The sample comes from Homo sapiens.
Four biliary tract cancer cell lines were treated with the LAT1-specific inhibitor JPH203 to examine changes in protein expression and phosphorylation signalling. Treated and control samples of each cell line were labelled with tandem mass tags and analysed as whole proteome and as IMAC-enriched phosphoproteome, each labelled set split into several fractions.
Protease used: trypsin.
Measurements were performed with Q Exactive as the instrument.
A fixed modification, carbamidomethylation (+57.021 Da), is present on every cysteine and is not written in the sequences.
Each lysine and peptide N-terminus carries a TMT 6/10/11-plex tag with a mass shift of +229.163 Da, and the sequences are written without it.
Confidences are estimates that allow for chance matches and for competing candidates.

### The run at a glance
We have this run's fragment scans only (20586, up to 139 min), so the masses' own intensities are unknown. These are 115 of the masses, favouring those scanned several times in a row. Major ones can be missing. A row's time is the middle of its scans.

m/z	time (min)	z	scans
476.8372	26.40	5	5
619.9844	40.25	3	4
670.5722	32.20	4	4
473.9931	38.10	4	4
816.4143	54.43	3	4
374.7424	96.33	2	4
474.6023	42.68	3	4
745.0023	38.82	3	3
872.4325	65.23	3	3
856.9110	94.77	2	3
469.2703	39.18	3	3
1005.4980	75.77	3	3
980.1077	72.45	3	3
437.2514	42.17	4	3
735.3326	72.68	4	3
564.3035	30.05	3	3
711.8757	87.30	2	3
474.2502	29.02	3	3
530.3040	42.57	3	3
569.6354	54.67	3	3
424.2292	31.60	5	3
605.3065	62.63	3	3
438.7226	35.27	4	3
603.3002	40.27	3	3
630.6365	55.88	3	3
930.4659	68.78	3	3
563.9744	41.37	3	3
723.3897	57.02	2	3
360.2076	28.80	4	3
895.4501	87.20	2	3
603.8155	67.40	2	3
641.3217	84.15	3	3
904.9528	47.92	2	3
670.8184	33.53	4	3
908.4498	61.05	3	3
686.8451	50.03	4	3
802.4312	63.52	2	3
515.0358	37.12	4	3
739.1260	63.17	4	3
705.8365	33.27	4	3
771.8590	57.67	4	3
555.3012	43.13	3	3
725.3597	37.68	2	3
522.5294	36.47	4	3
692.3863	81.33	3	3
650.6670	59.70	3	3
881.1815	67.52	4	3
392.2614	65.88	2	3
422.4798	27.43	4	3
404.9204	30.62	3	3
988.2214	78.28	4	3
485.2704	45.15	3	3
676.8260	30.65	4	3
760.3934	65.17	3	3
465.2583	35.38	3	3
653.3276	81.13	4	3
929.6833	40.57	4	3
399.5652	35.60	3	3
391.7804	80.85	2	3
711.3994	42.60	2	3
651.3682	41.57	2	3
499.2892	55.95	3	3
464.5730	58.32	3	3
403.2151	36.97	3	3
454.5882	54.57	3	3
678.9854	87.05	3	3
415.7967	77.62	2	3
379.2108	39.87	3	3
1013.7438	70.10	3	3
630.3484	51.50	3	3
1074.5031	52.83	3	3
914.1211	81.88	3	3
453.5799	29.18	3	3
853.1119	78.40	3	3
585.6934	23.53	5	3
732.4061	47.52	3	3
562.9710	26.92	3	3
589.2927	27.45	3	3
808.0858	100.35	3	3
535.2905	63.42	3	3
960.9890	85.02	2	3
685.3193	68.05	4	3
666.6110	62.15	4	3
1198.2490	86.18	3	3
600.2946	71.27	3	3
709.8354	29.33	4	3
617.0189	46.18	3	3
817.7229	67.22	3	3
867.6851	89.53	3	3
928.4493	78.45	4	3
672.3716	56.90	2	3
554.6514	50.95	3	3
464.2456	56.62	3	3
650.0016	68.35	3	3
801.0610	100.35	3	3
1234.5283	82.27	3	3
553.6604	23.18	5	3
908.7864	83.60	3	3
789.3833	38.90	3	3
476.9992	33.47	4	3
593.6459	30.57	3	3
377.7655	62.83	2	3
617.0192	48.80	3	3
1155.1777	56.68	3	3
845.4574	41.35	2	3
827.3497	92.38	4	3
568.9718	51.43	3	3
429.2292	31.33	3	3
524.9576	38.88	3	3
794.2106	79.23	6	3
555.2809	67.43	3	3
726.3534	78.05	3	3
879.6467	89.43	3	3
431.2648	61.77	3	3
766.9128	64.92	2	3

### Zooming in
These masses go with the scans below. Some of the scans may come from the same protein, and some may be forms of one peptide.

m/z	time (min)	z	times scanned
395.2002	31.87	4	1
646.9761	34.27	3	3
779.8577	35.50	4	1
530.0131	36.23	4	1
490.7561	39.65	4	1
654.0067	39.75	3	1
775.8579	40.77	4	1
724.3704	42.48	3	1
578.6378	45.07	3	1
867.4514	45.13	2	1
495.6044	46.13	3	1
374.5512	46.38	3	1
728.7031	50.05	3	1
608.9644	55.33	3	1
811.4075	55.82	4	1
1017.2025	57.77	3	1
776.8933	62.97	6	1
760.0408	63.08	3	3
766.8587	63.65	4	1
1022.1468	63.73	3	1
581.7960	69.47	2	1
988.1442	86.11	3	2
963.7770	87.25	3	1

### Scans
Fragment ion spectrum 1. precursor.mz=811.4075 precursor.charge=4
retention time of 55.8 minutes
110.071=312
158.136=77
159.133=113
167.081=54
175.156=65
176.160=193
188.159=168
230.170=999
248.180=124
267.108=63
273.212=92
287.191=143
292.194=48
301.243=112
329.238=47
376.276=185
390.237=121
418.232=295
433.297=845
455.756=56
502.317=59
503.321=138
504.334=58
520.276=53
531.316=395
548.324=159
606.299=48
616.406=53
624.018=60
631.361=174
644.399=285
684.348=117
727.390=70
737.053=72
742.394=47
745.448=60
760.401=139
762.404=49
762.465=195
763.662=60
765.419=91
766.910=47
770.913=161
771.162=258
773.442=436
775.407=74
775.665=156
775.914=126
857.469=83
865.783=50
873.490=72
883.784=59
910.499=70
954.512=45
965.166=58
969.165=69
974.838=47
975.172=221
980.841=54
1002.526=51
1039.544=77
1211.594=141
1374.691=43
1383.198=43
ID: GMIIEHEGDRPSS[Phospho]KTEIEM[Oxidation]DGK
Estimated probability: 35%
Competing matches: GMIIEHEGDRPS[Phospho]SKTEIEM[Oxidation]DGK (35%); GMIIEHEGDRPSSKT[Phospho]EIEM[Oxidation]DGK (30%)
Fragment assignments (top candidate): 230.17 is tag ion; 433.30 is y2; 773.44 is b5; 531.32 is b3; 110.07 is H immonium; 418.23 is b2; 644.40 is b4; 376.28 is y1; 631.36 is y4-CH4SO; 548.32 is y3; 287.19 is b1; 1211.59 is b9; 760.40 is y5-CH4SO; 503.32 is a3; 390.24 is a2; 684.35 is b10++; 1039.54 is b7; 873.49 is y6-CH4SO; 910.50 is b6; 267.11 is internal EH; 745.45 is a5; 455.76 is b6++; 616.41 is a4; 520.28 is b7++; 1002.53 is y7-CH4SO; 606.30 is b9++

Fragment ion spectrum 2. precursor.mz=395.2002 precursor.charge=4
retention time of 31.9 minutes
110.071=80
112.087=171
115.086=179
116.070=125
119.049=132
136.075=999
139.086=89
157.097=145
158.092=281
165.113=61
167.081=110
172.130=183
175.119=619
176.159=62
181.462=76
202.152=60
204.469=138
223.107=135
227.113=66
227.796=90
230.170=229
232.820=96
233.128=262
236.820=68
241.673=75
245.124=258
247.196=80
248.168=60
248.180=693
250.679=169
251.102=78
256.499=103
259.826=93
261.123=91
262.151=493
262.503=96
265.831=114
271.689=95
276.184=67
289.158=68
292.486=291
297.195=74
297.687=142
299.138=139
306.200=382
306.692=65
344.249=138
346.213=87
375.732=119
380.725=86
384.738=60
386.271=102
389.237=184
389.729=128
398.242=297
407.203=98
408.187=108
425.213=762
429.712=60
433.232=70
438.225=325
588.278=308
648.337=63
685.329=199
ID: RRS[Phospho]PSPYYSR
Estimated probability: 95%
Competing matches: RRSPS[Phospho]PYYSR (5%)
Fragment assignments (top candidate): 136.08 is Y immonium; 425.21 is y3; 175.12 is y1; 262.15 is y2; 306.20 is b3-H3PO4++; 438.23 is b5-H2O++; 588.28 is y4; 398.24 is b5-H3PO4++; 158.09 is y1-NH3; 233.13 is internal PY-CO; 245.12 is y2-NH3; 230.17 is tag ion; 685.33 is y5; 112.09 is R-NH3 immonium; 223.11 is internal YS-CO; 408.19 is y3-NH3; 386.27 is b1; 407.20 is y3-H2O; 271.69 is b2++; 261.12 is internal PY; 251.10 is internal YS; 181.46 is b2+++

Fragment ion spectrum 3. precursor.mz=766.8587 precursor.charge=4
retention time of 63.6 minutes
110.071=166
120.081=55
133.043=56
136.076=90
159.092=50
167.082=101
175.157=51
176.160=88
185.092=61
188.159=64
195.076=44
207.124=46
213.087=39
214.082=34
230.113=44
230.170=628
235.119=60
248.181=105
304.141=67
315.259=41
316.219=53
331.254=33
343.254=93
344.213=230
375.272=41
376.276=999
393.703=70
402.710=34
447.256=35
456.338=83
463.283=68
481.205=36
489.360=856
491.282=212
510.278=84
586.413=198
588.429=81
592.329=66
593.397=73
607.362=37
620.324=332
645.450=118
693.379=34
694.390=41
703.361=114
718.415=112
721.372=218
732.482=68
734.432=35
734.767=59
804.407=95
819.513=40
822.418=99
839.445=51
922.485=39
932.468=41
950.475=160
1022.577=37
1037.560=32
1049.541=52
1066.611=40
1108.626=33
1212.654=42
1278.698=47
ID: NFETTQVCNES[Phospho]PHGDGYSSGVIK
Estimated probability: 90%
Competing matches: NFETTQVCNESPHGDGY[Phospho]SSGVIK (5%)
Fragment assignments (top candidate): 376.28 is y1; 489.36 is y2; 230.17 is tag ion; 620.32 is b3; 344.21 is b1; 721.37 is b4; 491.28 is b2; 110.07 is H immonium; 950.48 is b6; 645.45 is y4; 703.36 is b4-H2O; 822.42 is b5; 804.41 is b5-H2O; 136.08 is Y immonium; 588.43 is y3; 463.28 is a2; 732.48 is y5; 592.33 is a3; 235.12 is internal PH; 133.04 is C(cam) immonium; 120.08 is F immonium; 316.22 is a1; 1049.54 is b7; 207.12 is internal PH-CO; 230.11 is internal TQ; 932.47 is b6-H2O; 819.51 is y6; 922.49 is a6; 1022.58 is y8-NH3; 693.38 is a4

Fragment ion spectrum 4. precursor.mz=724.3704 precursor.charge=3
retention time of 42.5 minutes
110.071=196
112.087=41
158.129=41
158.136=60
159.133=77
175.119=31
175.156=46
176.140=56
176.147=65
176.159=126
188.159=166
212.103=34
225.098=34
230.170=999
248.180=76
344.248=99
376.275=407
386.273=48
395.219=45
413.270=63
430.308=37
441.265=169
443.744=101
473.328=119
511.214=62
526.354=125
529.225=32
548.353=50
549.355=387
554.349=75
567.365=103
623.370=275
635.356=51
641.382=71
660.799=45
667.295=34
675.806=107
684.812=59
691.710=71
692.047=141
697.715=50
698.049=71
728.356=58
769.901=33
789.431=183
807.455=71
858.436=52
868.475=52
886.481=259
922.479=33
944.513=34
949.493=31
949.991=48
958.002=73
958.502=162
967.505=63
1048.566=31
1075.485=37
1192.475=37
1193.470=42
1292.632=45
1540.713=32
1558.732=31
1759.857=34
ID: PNISPS[Phospho]HSRPPGGSDK
Estimated probability: 60%
Competing matches: PNIS[Phospho]PSHSRPPGGSDK (20%); PNISPSHS[Phospho]RPPGGSDK (20%)
Fragment assignments (top candidate): 230.17 is tag ion; 376.28 is y1; 623.37 is b4-H2O; 886.48 is y7; 110.07 is H immonium; 789.43 is y6; 441.27 is b2; 692.05 is p-H3PO4+++ isotope; 526.35 is a3; 443.74 is y7++; 554.35 is b3; 807.46 is b6-H3PO4; 691.71 is p-H3PO4+++; 641.38 is b4; 413.27 is a2; 511.21 is internal PPGGSD; 868.48 is y7-H2O; 635.36 is y4; 395.22 is y6++; 112.09 is R-NH3 immonium; 212.10 is internal PGG; 944.51 is b7-H3PO4

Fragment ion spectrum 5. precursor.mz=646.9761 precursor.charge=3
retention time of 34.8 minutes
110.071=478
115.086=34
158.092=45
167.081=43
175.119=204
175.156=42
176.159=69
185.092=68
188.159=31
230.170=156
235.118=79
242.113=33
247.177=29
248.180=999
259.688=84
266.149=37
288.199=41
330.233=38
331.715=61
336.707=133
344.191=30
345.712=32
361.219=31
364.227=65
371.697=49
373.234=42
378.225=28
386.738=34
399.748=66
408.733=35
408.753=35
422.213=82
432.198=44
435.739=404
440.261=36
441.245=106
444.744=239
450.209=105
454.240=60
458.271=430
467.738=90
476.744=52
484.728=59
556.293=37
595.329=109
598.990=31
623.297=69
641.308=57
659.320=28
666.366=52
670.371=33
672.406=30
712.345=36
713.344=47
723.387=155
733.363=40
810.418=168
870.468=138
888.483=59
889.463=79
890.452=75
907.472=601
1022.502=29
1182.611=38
ID: unknown

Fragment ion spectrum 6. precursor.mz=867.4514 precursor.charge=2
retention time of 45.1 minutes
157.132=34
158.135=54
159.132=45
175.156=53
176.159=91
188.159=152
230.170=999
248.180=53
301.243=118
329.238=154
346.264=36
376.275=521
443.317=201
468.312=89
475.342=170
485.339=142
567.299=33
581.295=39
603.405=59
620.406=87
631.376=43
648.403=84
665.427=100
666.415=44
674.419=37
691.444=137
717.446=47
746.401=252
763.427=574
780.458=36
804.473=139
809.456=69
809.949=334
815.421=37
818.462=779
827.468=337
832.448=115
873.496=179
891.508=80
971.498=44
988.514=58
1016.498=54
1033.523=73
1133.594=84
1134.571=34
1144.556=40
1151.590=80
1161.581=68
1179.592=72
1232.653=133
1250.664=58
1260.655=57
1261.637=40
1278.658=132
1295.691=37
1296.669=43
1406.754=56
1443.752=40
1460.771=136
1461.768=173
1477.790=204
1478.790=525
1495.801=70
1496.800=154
ID: VRYDS[Phospho]SNQVK
Estimated probability: 95%
Competing matches: none
Fragment assignments: 230.17 is tag ion; 818.46 is p-H3PO4++; 763.43 is b4; 376.28 is y1; 746.40 is b4-NH3; 873.50 is y6-H3PO4; 475.34 is y2; 329.24 is b1; 485.34 is b2; 804.47 is y5; 301.24 is a1; 832.45 is b5-H3PO4; 468.31 is b2-NH3; 620.41 is a3; 648.40 is b3; 1151.59 is y8-H3PO4; 1033.52 is b7-H3PO4; 1161.58 is b8-H3PO4; 603.41 is y3; 988.51 is y7-H3PO4; 1260.66 is b9-H3PO4; 717.45 is y4; 631.38 is b3-NH3; 581.30 is b8-H3PO4++

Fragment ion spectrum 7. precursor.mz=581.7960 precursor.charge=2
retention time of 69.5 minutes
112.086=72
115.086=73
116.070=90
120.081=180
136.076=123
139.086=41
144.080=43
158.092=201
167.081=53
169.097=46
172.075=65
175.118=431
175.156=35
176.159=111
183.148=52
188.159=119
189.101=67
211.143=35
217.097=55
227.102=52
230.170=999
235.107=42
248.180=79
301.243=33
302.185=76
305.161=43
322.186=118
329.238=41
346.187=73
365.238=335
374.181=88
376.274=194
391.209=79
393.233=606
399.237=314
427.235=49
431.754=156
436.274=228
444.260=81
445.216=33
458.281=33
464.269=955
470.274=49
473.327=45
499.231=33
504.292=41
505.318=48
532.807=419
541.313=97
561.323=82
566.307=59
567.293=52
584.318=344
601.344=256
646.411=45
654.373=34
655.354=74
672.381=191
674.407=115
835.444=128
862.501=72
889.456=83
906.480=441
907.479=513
ID: YAPLS[Phospho]FR
Estimated probability: 99%
Competing matches: none
Fragment assignments: 230.17 is tag ion; 464.27 is b2; 393.23 is b1; 175.12 is y1; 532.81 is p-H3PO4++; 365.24 is a1; 601.34 is y5-H3PO4; 436.27 is a2; 158.09 is y1-NH3; 672.38 is y6-H3PO4; 120.08 is F immonium; 136.08 is Y immonium; 322.19 is y2; 674.41 is b4; 561.32 is b3; 391.21 is y3-H3PO4; 112.09 is R-NH3 immonium; 183.15 is internal PL-CO; 169.10 is internal AP; 646.41 is a4; 305.16 is y2-NH3; 504.29 is y4-H3PO4; 211.14 is internal PL

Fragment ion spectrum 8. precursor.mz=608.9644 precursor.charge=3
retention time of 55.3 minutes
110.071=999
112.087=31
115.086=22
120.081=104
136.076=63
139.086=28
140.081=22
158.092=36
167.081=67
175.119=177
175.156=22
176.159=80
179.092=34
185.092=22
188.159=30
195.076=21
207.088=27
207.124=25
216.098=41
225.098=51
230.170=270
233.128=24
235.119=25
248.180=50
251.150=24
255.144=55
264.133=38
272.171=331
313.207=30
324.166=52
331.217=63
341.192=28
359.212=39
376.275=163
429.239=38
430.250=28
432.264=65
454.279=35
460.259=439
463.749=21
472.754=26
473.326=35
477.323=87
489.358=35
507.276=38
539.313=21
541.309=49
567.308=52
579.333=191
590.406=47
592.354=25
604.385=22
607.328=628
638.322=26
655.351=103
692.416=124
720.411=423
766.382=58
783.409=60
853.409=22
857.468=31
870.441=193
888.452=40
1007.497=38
ID: TEFLHSQNSLS[Phospho]PR
Estimated probability: 95%
Competing matches: none
Fragment assignments: 110.07 is H immonium; 607.33 is b3; 460.26 is b2; 720.41 is b4; 272.17 is y2; 230.17 is tag ion; 870.44 is y8-H3PO4; 579.33 is a3; 175.12 is y1; 692.42 is a4; 120.08 is F immonium; 655.35 is y6-H3PO4; 432.26 is a2; 331.22 is b1; 783.41 is y7-H3PO4; 255.14 is y2-NH3; 225.10 is internal HS; 541.31 is y5-H3PO4; 216.10 is internal SQ; 429.24 is b5++; 1007.50 is y9-H3PO4; 158.09 is y1-NH3; 454.28 is y4-H3PO4; 857.47 is b5; 112.09 is R-NH3 immonium; 341.19 is y3-H3PO4; 207.09 is internal HS-H2O; 472.75 is b6++; 251.15 is internal LH; 463.75 is b6-H2O++

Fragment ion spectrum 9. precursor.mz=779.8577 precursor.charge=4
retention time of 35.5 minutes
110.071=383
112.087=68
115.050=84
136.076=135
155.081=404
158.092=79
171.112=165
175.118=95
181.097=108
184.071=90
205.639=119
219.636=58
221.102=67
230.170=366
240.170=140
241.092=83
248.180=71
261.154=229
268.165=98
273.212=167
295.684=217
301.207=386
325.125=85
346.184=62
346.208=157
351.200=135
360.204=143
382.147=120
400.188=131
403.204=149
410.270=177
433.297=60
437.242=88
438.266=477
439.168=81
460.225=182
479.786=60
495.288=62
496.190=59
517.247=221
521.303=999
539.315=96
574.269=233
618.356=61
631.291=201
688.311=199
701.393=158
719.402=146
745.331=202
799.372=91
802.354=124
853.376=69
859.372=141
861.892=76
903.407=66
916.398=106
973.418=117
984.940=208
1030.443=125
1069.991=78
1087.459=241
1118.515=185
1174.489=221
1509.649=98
ID: AHTPT[Phospho]PGIYM[Oxidation]GRPTHSGGGGGGGGGGGGGGGGR
Estimated probability: 55%
Competing matches: AHT[Phospho]PTPGIYM[Oxidation]GRPTHSGGGGGGGGGGGGGGGGR (40%)
Fragment assignments (top candidate): 521.30 is b3-H2O; 438.27 is b2; 155.08 is internal PG; 301.21 is b1; 110.07 is H immonium; 230.17 is tag ion; 1087.46 is y17; 574.27 is y8; 261.15 is b3-H2O++; 517.25 is y7; 1174.49 is y18; 745.33 is y11; 631.29 is y9; 688.31 is y10; 460.23 is y6; 410.27 is a2; 273.21 is a1; 171.11 is internal GI; 403.20 is y5; 719.40 is b5-H3PO4; 360.20 is b5-H3PO4++; 859.37 is y13; 136.08 is Y immonium; 400.19 is b5-H2O++; 1030.44 is y16; 802.35 is y12; 973.42 is y15; 916.40 is y14; 268.17 is internal PGI; 1509.65 is y21; 539.32 is b3; 175.12 is y1; 799.37 is b5-H2O; 437.24 is b7-H3PO4++; 115.05 is internal GG; 158.09 is y1-NH3; 861.89 is y23++; 853.38 is y23-NH3++; 112.09 is R-NH3 immonium; 346.18 is y4; 618.36 is b4-H2O; 219.64 is b2++

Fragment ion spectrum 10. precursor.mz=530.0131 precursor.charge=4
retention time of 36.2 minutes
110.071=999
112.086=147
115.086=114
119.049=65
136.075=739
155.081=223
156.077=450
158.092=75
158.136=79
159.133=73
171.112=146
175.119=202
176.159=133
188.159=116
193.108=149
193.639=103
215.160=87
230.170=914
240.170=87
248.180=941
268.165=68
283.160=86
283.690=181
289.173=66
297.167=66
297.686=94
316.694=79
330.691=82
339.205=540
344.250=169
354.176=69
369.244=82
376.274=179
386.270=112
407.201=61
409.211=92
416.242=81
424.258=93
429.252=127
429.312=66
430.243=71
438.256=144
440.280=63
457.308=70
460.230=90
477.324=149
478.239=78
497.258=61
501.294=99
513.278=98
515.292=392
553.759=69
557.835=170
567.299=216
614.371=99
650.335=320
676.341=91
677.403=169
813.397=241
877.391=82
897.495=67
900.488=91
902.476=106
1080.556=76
ID: RAHT[Phospho]PTPGIYM[Oxidation]GRPTH
Estimated probability: 98%
Competing matches: none
Fragment assignments: 110.07 is H immonium; 230.17 is tag ion; 136.08 is Y immonium; 339.21 is b4-H3PO4++; 156.08 is y1; 515.29 is b8-H3PO4++; 650.34 is y6-CH4SO; 813.40 is y7-CH4SO; 567.30 is y5; 677.40 is b4-H3PO4; 112.09 is R-NH3 immonium; 438.26 is b6-H3PO4++; 386.27 is b1; 193.64 is b1++; 297.69 is b3++; 877.39 is y7; 478.24 is b6-H2O++; 1080.56 is y10-CH4SO; 457.31 is b2; 354.18 is y3; 268.17 is internal PGI; 429.31 is a2; 289.17 is b3-NH3++; 440.28 is b2-NH3

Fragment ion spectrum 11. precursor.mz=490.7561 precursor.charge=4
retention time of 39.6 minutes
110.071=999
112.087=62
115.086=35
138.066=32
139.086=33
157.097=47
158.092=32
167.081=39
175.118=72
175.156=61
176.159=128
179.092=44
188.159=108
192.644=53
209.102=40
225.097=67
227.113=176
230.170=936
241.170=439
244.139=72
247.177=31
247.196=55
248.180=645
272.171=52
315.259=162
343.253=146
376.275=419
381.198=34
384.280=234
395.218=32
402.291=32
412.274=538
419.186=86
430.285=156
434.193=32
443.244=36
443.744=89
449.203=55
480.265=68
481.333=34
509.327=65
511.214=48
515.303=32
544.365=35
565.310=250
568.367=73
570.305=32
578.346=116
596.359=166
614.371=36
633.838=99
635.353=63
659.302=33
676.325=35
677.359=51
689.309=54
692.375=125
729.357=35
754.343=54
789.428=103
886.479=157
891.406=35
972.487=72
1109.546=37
ID: IS[Phospho]PSHSRPPGGSDK
Estimated probability: 95%
Competing matches: none
Fragment assignments: 110.07 is H immonium; 230.17 is tag ion; 412.27 is b2-H3PO4; 376.28 is y1; 565.31 is y9++; 596.36 is b4-H3PO4; 315.26 is a1; 886.48 is y7; 343.25 is b1; 692.38 is y5; 789.43 is y6; 633.84 is y10++; 443.74 is y7++; 244.14 is internal SR; 225.10 is internal SH; 509.33 is b3-H3PO4; 635.35 is y4; 112.09 is R-NH3 immonium; 677.36 is y11++; 511.21 is internal PPGGSD; 676.33 is b4-H2O; 381.20 is internal HSR; 395.22 is y6++

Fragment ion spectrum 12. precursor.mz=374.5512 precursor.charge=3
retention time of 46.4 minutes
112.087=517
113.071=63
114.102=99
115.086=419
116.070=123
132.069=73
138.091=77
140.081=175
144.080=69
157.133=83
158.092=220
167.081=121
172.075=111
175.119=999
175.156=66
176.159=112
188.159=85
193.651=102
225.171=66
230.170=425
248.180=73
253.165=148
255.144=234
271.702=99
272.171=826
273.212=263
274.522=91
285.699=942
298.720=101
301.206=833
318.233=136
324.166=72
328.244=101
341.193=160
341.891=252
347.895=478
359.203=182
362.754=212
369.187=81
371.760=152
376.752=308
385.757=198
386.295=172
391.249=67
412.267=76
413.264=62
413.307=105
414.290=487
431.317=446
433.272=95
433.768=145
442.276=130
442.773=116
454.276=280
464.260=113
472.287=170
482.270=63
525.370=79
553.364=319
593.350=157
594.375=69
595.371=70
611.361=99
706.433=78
ID: AIRIS[Phospho]PR
Estimated probability: 99%
Competing matches: none
Fragment assignments: 175.12 is y1; 285.70 is b3++; 301.21 is b1; 272.17 is y2; 112.09 is R-NH3 immonium; 414.29 is b2; 230.17 is tag ion; 553.36 is b3-NH3; 376.75 is b5-H3PO4++; 454.28 is y4-H3PO4; 273.21 is a1; 341.89 is p-H3PO4+++; 255.14 is y2-NH3; 158.09 is y1-NH3; 386.30 is a2; 341.19 is y3-H3PO4

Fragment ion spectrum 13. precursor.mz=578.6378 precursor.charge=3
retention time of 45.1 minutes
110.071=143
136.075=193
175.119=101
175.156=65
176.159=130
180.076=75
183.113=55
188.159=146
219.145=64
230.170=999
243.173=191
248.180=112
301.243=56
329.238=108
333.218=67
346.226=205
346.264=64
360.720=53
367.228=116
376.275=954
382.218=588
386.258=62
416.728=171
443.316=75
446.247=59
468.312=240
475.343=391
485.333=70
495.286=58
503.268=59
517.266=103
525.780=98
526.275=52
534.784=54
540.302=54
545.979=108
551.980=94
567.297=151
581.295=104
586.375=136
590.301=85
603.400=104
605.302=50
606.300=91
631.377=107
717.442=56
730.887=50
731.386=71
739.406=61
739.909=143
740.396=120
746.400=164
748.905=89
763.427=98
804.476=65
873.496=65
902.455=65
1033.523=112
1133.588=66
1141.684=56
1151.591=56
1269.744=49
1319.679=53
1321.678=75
Same neutral mass as scan 6, in a different charge state and at about the same time. Shared peaks include scan 6's b1, b2, b4, y1, y2, y3, y4 and y5.
ID: VRYDS[Phospho]SNQVK
Estimated probability: 99%
Competing matches: none
Fragment assignments: 230.17 is tag ion; 376.28 is y1; 382.22 is b4++; 475.34 is y2; 468.31 is b2-NH3; 136.08 is Y immonium; 243.17 is b2++; 416.73 is b5-H3PO4++; 746.40 is b4-NH3; 586.38 is y3-NH3; 1033.52 is b7-H3PO4; 545.98 is p-H3PO4+++; 329.24 is b1; 631.38 is b3-NH3; 603.40 is y3; 581.30 is b8-H3PO4++; 517.27 is b7-H3PO4++; 763.43 is b4; 485.33 is b2; 804.48 is y5; 873.50 is y6-H3PO4; 1151.59 is y8-H3PO4; 301.24 is a1; 717.44 is y4

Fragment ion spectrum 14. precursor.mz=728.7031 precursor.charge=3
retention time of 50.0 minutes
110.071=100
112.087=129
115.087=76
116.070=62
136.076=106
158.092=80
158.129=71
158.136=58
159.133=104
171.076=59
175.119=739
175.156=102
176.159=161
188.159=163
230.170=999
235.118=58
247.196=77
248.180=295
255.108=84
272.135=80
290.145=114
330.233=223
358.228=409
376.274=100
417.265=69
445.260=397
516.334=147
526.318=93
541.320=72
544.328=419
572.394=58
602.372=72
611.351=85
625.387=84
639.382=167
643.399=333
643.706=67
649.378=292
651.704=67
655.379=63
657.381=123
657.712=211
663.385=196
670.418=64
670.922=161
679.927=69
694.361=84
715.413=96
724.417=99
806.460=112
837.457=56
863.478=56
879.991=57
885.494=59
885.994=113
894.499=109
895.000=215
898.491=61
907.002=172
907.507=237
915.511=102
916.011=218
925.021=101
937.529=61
ID: QSVVYGGKS[Phospho]T[Phospho]IRDR
Estimated probability: 98%
Competing matches: none
Fragment assignments: 230.17 is tag ion; 175.12 is y1; 544.33 is b3; 358.23 is b1; 445.26 is b2; 643.40 is b4; 330.23 is a1; 639.38 is b8++; 516.33 is a3; 112.09 is R-NH3 immonium; 290.15 is y2; 806.46 is b5; 136.08 is Y immonium; 526.32 is b3-H2O; 625.39 is b4-H2O; 272.14 is y2-H2O; 158.09 is y1-NH3; 541.32 is y4-H2O; 417.27 is a2; 863.48 is b6

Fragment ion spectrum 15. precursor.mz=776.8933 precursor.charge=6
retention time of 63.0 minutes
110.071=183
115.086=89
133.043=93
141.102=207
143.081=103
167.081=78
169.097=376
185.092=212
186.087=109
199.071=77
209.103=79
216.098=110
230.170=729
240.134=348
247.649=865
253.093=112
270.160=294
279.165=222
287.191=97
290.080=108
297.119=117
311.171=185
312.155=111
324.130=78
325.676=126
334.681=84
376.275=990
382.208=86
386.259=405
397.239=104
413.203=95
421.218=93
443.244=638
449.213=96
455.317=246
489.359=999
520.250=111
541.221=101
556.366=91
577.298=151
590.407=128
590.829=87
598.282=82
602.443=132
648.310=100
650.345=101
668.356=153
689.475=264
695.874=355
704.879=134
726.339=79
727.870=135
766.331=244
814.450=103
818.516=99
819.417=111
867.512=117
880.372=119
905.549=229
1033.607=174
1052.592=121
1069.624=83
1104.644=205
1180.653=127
ID: GSS[Phospho]PQNTTTPKPSVEGQQPAAAAACEPVDHAQSESILK
Estimated probability: 70%
Competing matches: GS[Phospho]SPQNTTTPKPSVEGQQPAAAAACEPVDHAQSESILK (15%)
Fragment assignments (top candidate): 489.36 is y2; 376.28 is y1; 230.17 is tag ion; 443.24 is b3-H3PO4; 240.13 is internal PAA; 689.48 is y4; 766.33 is b5; 905.55 is y6; 1104.64 is y8; 311.17 is internal PAAA; 110.07 is H immonium; 1033.61 is y7; 668.36 is b5-H3PO4; 602.44 is y3; 880.37 is b6; 867.51 is internal PKPSVE; 520.25 is internal PVDHA; 312.16 is internal PVD; 819.42 is b11++; 541.22 is b3; 648.31 is internal PVDHAQ; 818.52 is y5; 287.19 is b1; 449.21 is internal PVDH; 413.20 is internal PSVE; 133.04 is C(cam) immonium; 556.37 is internal TPK; 382.21 is internal PAAAA; 598.28 is internal PSVEGQ; 324.13 is internal DHA

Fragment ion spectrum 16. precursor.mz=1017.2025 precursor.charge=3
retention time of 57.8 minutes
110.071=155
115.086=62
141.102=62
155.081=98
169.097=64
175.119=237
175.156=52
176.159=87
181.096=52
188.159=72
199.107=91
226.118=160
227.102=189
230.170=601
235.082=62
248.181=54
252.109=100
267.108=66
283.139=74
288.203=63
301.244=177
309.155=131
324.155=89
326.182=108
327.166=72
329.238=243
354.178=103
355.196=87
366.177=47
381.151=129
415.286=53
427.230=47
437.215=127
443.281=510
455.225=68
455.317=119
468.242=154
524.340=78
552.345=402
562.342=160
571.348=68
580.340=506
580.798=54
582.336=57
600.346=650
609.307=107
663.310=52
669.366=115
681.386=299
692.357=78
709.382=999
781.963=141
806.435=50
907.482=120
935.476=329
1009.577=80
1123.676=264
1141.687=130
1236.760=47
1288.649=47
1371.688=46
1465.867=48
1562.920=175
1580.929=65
ID: VNHEPEPAGGATPGATLPKS[Phospho]PSQLR
Estimated probability: 98%
Competing matches: none
Fragment assignments: 709.38 is b4; 600.35 is y5; 230.17 is tag ion; 443.28 is b2; 580.34 is b3; 552.35 is a3; 935.48 is b6; 681.39 is a4; 1123.68 is y8-H3PO4; 329.24 is b1; 175.12 is y1; 227.10 is internal EP; 301.24 is a1; 1562.92 is y13-H3PO4; 562.34 is y8-H3PO4++; 226.12 is internal PAG; 110.07 is H immonium; 468.24 is b6++; 781.96 is y13-H3PO4++; 381.15 is internal NHE; 907.48 is a6; 455.32 is internal PK; 669.37 is y6-H3PO4; 609.31 is b10++; 354.18 is internal PAGGA; 252.11 is internal NH; 155.08 is internal PG; 199.11 is internal TP; 324.16 is internal PEP; 355.20 is b4++; 692.36 is b4-NH3; 283.14 is internal PAGG; 327.17 is internal GATP; 455.23 is internal PAGGAT; 267.11 is internal HE; 169.10 is internal PA; 288.20 is y2; 141.10 is internal PA-CO; 582.34 is y5-H2O; 580.80 is b9++; 415.29 is a2; 181.10 is internal TP-H2O; 806.44 is b5; 1465.87 is y12-H3PO4; 1236.76 is y9-H3PO4; 1288.65 is b11; 1371.69 is b12-H2O

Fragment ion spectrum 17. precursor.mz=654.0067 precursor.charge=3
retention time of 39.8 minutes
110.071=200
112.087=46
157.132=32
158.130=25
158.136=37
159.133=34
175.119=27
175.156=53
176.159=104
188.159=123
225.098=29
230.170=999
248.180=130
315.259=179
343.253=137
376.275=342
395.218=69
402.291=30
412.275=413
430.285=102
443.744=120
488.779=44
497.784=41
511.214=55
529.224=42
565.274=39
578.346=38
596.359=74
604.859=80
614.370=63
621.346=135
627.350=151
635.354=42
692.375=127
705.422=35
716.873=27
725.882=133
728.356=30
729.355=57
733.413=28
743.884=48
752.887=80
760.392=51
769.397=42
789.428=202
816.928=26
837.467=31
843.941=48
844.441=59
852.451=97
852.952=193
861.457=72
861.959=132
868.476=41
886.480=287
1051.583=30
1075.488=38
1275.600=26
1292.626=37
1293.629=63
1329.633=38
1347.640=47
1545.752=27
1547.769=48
The same neutral mass as scan 11, at another charge and at about the same time. A modification may sit on another residue here, which would move the fragments between the two sites. Recurring here: scan 11's b1, y1, y4, y5, y6, y6++, y7 and y7++.
ID: ISPSHS[Phospho]RPPGGSDK
Estimated probability: 60%
Competing matches: IS[Phospho]PSHSRPPGGSDK (25%); ISPS[Phospho]HSRPPGGSDK (10%)
Fragment assignments (top candidate): 230.17 is tag ion; 412.28 is b2-H2O; 376.28 is y1; 886.48 is y7; 789.43 is y6; 110.07 is H immonium; 315.26 is a1; 343.25 is b1; 621.35 is p-H3PO4+++; 692.38 is y5; 443.74 is y7++; 430.29 is b2; 596.36 is b4-H2O; 395.22 is y6++; 614.37 is b4; 511.21 is internal PPGGSD; 760.39 is y13-H3PO4++; 743.88 is b13-H3PO4++; 112.09 is R-NH3 immonium; 488.78 is b7-H3PO4++; 635.35 is y4; 868.48 is y7-H2O; 402.29 is a2; 225.10 is internal SH; 733.41 is b5-H2O; 716.87 is y12-H3PO4++

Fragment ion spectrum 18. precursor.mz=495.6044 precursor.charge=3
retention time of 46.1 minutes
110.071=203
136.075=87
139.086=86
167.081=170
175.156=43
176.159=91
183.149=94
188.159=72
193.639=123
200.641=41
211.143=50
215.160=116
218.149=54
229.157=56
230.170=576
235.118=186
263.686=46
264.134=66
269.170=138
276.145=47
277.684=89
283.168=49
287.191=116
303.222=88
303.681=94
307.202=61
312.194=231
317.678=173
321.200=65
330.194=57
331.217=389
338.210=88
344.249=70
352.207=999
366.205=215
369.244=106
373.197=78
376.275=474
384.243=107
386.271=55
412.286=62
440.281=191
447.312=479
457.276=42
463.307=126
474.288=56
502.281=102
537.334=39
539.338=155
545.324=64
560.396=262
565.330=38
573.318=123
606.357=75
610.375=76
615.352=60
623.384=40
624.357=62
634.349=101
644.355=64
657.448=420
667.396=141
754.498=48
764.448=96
ID: RAPS[Phospho]PGAYK
Estimated probability: 99%
Competing matches: none
Fragment assignments: 230.17 is tag ion; 376.28 is y1; 312.19 is b4-H3PO4++; 440.28 is b2-NH3; 539.34 is y2; 667.40 is y4; 269.17 is b3-NH3++; 193.64 is b1++; 764.45 is y5; 277.68 is b3++; 136.08 is Y immonium; 610.38 is y3; 229.16 is b2++; 386.27 is b1; 623.38 is b4-H3PO4; 537.33 is b3-NH3

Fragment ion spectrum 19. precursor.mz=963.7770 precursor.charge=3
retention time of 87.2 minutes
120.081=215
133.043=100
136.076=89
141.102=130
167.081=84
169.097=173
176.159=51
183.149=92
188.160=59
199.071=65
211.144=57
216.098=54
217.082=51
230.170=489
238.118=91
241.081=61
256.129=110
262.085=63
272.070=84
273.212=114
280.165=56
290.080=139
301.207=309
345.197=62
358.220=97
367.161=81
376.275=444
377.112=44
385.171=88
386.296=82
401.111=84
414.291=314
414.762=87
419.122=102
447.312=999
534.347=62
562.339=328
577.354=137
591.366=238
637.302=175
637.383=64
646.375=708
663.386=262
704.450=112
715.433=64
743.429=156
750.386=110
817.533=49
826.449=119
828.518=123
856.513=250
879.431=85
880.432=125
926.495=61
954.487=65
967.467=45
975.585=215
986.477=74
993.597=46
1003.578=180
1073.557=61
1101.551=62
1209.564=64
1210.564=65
ID: ALYS[Phospho]PLFPASECEECYTN[Deamidated]AK
Estimated probability: 90%
Competing matches: none
Fragment assignments: 447.31 is y2; 646.38 is b4-H3PO4; 230.17 is tag ion; 376.28 is y1; 562.34 is y3; 414.29 is b2; 301.21 is b1; 663.39 is y4; 856.51 is b6-H3PO4; 120.08 is F immonium; 1003.58 is b7-H3PO4; 169.10 is internal PA; 743.43 is b5-H3PO4; 290.08 is internal EC; 577.35 is b3; 141.10 is internal PA-CO; 826.45 is y5; 273.21 is a1; 256.13 is internal PAS; 419.12 is internal ECE; 133.04 is C(cam) immonium; 183.15 is internal PL-CO; 238.12 is internal PAS-H2O; 136.08 is Y immonium; 385.17 is internal PASE; 272.07 is internal EC-H2O; 401.11 is internal ECE-H2O; 386.30 is a2; 986.48 is y6; 199.07 is internal SE-H2O; 954.49 is b6; 262.09 is internal EC-CO; 1101.55 is b7; 926.50 is a6; 1073.56 is a7; 211.14 is internal PL; 217.08 is internal SE; 377.11 is internal SEC

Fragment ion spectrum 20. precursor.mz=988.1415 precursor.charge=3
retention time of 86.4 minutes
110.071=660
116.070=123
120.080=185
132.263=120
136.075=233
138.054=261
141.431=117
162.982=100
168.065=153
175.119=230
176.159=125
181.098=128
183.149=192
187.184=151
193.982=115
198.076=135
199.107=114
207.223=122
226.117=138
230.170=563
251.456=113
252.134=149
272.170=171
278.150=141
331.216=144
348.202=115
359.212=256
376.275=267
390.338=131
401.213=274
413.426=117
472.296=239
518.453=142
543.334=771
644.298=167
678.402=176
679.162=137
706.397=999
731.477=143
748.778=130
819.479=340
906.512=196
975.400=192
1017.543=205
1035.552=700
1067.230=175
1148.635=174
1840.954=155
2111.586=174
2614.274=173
ID: ELAYLSELPPTPLHVSEDSSS[Phospho]PER
Estimated probability: 50%
Competing matches: ELAYLSELPPTPLHVSEDS[Phospho]SSPER (20%); ELAYLSELPPTPLHVSEDSS[Phospho]SPER (15%)
Fragment assignments (top candidate): 706.40 is b4; 543.33 is b3; 1035.55 is b7; 110.07 is H immonium; 230.17 is tag ion; 819.48 is b5; 401.21 is y3; 359.21 is b1; 472.30 is b2; 136.08 is Y immonium; 175.12 is y1; 1017.54 is b7-H2O; 906.51 is b6; 975.40 is y9-H3PO4; 678.40 is a4; 1148.64 is b8; 644.30 is y6-H3PO4; 331.22 is a1; 181.10 is internal PT-H2O; 348.20 is internal PLH; 199.11 is internal PT

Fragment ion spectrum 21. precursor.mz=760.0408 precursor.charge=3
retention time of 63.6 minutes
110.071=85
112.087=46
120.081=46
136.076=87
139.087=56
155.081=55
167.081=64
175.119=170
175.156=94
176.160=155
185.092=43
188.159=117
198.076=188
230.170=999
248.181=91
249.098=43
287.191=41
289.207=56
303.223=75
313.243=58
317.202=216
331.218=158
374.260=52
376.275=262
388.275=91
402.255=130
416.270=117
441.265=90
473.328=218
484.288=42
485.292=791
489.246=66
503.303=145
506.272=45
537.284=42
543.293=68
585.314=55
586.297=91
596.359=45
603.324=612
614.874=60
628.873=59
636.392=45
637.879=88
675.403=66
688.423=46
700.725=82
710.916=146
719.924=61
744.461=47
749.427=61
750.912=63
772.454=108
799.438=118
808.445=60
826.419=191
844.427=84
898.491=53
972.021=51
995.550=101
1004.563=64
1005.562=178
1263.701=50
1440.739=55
ID: TAT[Phospho]PPGYKPGS[Phospho]PPSFR
Estimated probability: 95%
Competing matches: TATPPGY[Phospho]KPGS[Phospho]PPSFR (5%)
Fragment assignments (top candidate): 230.17 is tag ion; 485.29 is b3-H3PO4; 603.32 is y5; 826.42 is y8-H3PO4; 175.12 is y1; 331.22 is b1; 402.26 is b2; 799.44 is y13-H3PO4++; 772.45 is internal PPGYK; 586.30 is y5-NH3; 136.08 is Y immonium; 303.22 is a1; 489.25 is y4-NH3; 675.40 is internal PGYK; 750.91 is y12-H3PO4++; 628.87 is b8-H3PO4++; 585.31 is y5-H2O; 374.26 is a2; 120.08 is F immonium; 112.09 is R-NH3 immonium; 506.27 is y4

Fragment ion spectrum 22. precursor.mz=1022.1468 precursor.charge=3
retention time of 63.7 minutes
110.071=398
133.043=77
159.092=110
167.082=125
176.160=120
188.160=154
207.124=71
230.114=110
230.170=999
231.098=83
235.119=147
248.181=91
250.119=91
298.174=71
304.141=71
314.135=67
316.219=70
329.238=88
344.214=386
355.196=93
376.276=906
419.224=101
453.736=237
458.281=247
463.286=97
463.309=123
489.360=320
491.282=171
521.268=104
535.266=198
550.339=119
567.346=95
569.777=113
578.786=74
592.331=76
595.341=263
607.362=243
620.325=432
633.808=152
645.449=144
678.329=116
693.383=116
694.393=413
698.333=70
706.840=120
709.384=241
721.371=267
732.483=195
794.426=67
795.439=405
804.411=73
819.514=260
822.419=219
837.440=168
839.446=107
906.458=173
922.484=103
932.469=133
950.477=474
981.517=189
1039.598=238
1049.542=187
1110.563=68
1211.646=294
Same neutral mass as scan 3, at another charge and at about the same time. Recurring here: scan 3's b5, b6, b7, y1, y2, y4, y5 and y6.
ID: NFETTQVCNES[Phospho]PHGDGYSSGVIK
Estimated probability: 99%
Competing matches: none
Fragment assignments: 230.17 is tag ion; 376.28 is y1; 950.48 is b6; 620.33 is b3; 110.07 is H immonium; 344.21 is b1; 489.36 is y2; 1211.65 is y10; 721.37 is b4; 819.51 is y6; 1039.60 is y8; 822.42 is b5; 732.48 is y5; 1049.54 is b7; 491.28 is b2; 235.12 is internal PH; 645.45 is y4; 932.47 is b6-H2O; 230.11 is internal TQ; 922.48 is a6; 463.29 is a2; 231.10 is internal ET; 133.04 is C(cam) immonium; 592.33 is a3; 804.41 is b5-H2O; 207.12 is internal PH-CO; 316.22 is a1; 794.43 is a5
Likely also present: VEHNQS[Phospho]YSQAGITETEWTSGSSK/3 at m/z 1022.15, with 458.28 is b2; 463.31 is y2; 550.34 is y3; 595.34 is b3; 607.36 is y4; 694.39 is y5; 709.38 is b4; 795.44 is y6; 837.44 is b5; 981.52 is y7; 1110.56 is y8

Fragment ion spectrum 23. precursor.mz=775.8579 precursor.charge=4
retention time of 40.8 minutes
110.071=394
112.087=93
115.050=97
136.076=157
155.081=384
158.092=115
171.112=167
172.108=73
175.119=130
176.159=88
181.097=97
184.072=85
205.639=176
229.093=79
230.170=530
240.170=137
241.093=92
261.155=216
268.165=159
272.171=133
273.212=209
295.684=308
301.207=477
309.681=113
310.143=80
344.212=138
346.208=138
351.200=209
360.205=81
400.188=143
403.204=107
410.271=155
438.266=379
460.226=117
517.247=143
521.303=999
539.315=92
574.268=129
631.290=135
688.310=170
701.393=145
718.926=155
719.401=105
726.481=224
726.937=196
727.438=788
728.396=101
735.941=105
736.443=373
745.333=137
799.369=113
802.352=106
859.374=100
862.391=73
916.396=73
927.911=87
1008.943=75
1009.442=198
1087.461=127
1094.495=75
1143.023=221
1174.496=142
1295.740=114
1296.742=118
ID: AHT[Phospho]PTPGIYMGRPTHSGGGGGGGGGGGGGGGGR
Estimated probability: 85%
Competing matches: AHTPT[Phospho]PGIYMGRPTHSGGGGGGGGGGGGGGGGR (10%)
Fragment assignments (top candidate): 521.30 is b3-H3PO4; 230.17 is tag ion; 301.21 is b1; 110.07 is H immonium; 155.08 is internal PG; 438.27 is b2; 261.16 is b3-H3PO4++; 273.21 is a1; 688.31 is y10; 171.11 is internal GI; 268.17 is internal PGI; 136.08 is Y immonium; 410.27 is a2; 400.19 is b5-H2O++; 517.25 is y7; 1174.50 is y18; 745.33 is y11; 631.29 is y9; 175.12 is y1; 574.27 is y8; 1087.46 is y17; 460.23 is y6; 158.09 is y1-NH3; 799.37 is b5-H2O; 309.68 is b4-H3PO4++; 403.20 is y5; 802.35 is y12; 719.40 is b5-H3PO4; 859.37 is y13; 115.05 is internal GG; 112.09 is R-NH3 immonium; 360.21 is b5-H3PO4++; 310.14 is b3++; 229.09 is internal GGGG; 1008.94 is y25++; 916.40 is y14

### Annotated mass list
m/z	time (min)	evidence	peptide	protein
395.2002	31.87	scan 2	RRS[Phospho]PSPYYSR (site uncertain)	TRA2A (or a close relative)
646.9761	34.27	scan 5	unknown	-
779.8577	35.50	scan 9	AHTPT[Phospho]PGIYM[Oxidation]GRPTHSGGGGGGGGGGGGGGGGR (site uncertain)	TRA2A
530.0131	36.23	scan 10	RAHT[Phospho]PTPGIYM[Oxidation]GRPTH	TRA2A
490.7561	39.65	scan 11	IS[Phospho]PSHSRPPGGSDK	MED1
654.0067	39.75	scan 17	ISPSHS[Phospho]RPPGGSDK (site uncertain)	MED1
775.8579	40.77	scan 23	AHT[Phospho]PTPGIYMGRPTHSGGGGGGGGGGGGGGGGR (site uncertain)	TRA2A
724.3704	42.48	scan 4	PNISPS[Phospho]HSRPPGGSDK (site uncertain)	MED1
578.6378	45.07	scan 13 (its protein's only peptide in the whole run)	VRYDS[Phospho]SNQVK	MBD3 (rests on one peptide)
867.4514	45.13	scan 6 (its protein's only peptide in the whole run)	VRYDS[Phospho]SNQVK	MBD3 (rests on one peptide)
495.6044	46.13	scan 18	RAPS[Phospho]PGAYK	ATN1
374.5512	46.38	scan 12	AIRIS[Phospho]PR	KIAA0232
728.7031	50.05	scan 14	QSVVYGGKS[Phospho]T[Phospho]IRDR	PRPF31
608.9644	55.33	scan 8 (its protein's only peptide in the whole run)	TEFLHSQNSLS[Phospho]PR	SIPA1 (rests on one peptide)
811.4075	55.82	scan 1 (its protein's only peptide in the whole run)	GMIIEHEGDRPSS[Phospho]KTEIEM[Oxidation]DGK (site uncertain)	SLC8A1 (rests on one peptide)
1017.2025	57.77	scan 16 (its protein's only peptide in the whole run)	VNHEPEPAGGATPGATLPKS[Phospho]PSQLR	BIN1 (rests on one peptide)
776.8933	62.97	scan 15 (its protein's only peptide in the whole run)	GSS[Phospho]PQNTTTPKPSVEGQQPAAAAACEPVDHAQSESILK (site uncertain)	INF2 (rests on one peptide)
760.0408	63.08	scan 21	TAT[Phospho]PPGYKPGS[Phospho]PPSFR (site uncertain)	ATN1
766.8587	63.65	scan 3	NFETTQVCNES[Phospho]PHGDGYSSGVIK (site uncertain)	KIAA0232
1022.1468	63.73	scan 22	NFETTQVCNES[Phospho]PHGDGYSSGVIK	KIAA0232
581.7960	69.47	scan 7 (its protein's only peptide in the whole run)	YAPLS[Phospho]FR	VTI1B (rests on one peptide)
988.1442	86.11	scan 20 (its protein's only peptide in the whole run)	ELAYLSELPPTPLHVSEDSSS[Phospho]PER (site uncertain)	SIRT1 (rests on one peptide)
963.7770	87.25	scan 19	ALYS[Phospho]PLFPASECEECYTN[Deamidated]AK	KIAA0232

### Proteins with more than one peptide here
- Scans 2, 9, 10 and 23: 3 peptides of Transformer-2 protein homolog alpha (TRA2A, Q13595). These scans cover residues 199-232 and 258-267 of its 282 residues. 1 of the peptides could also come from a close relative.
- Scans 3, 12, 19 and 22: 3 peptides of Uncharacterized protein KIAA0232 (KIAA0232, Q92628). These scans cover residues 804-826, 1099-1105 and 1291-1310 of its 1395 residues.
- Scans 4, 11 and 17: 2 peptides of Mediator of RNA polymerase II transcription subunit 1 (MED1, Q15648). These scans cover residues 1189-1204 of its 1581 residues.
- Scans 18 and 21: 2 peptides of Atrophin-1 (ATN1, P54259). These scans cover residues 642-666 of its 1190 residues.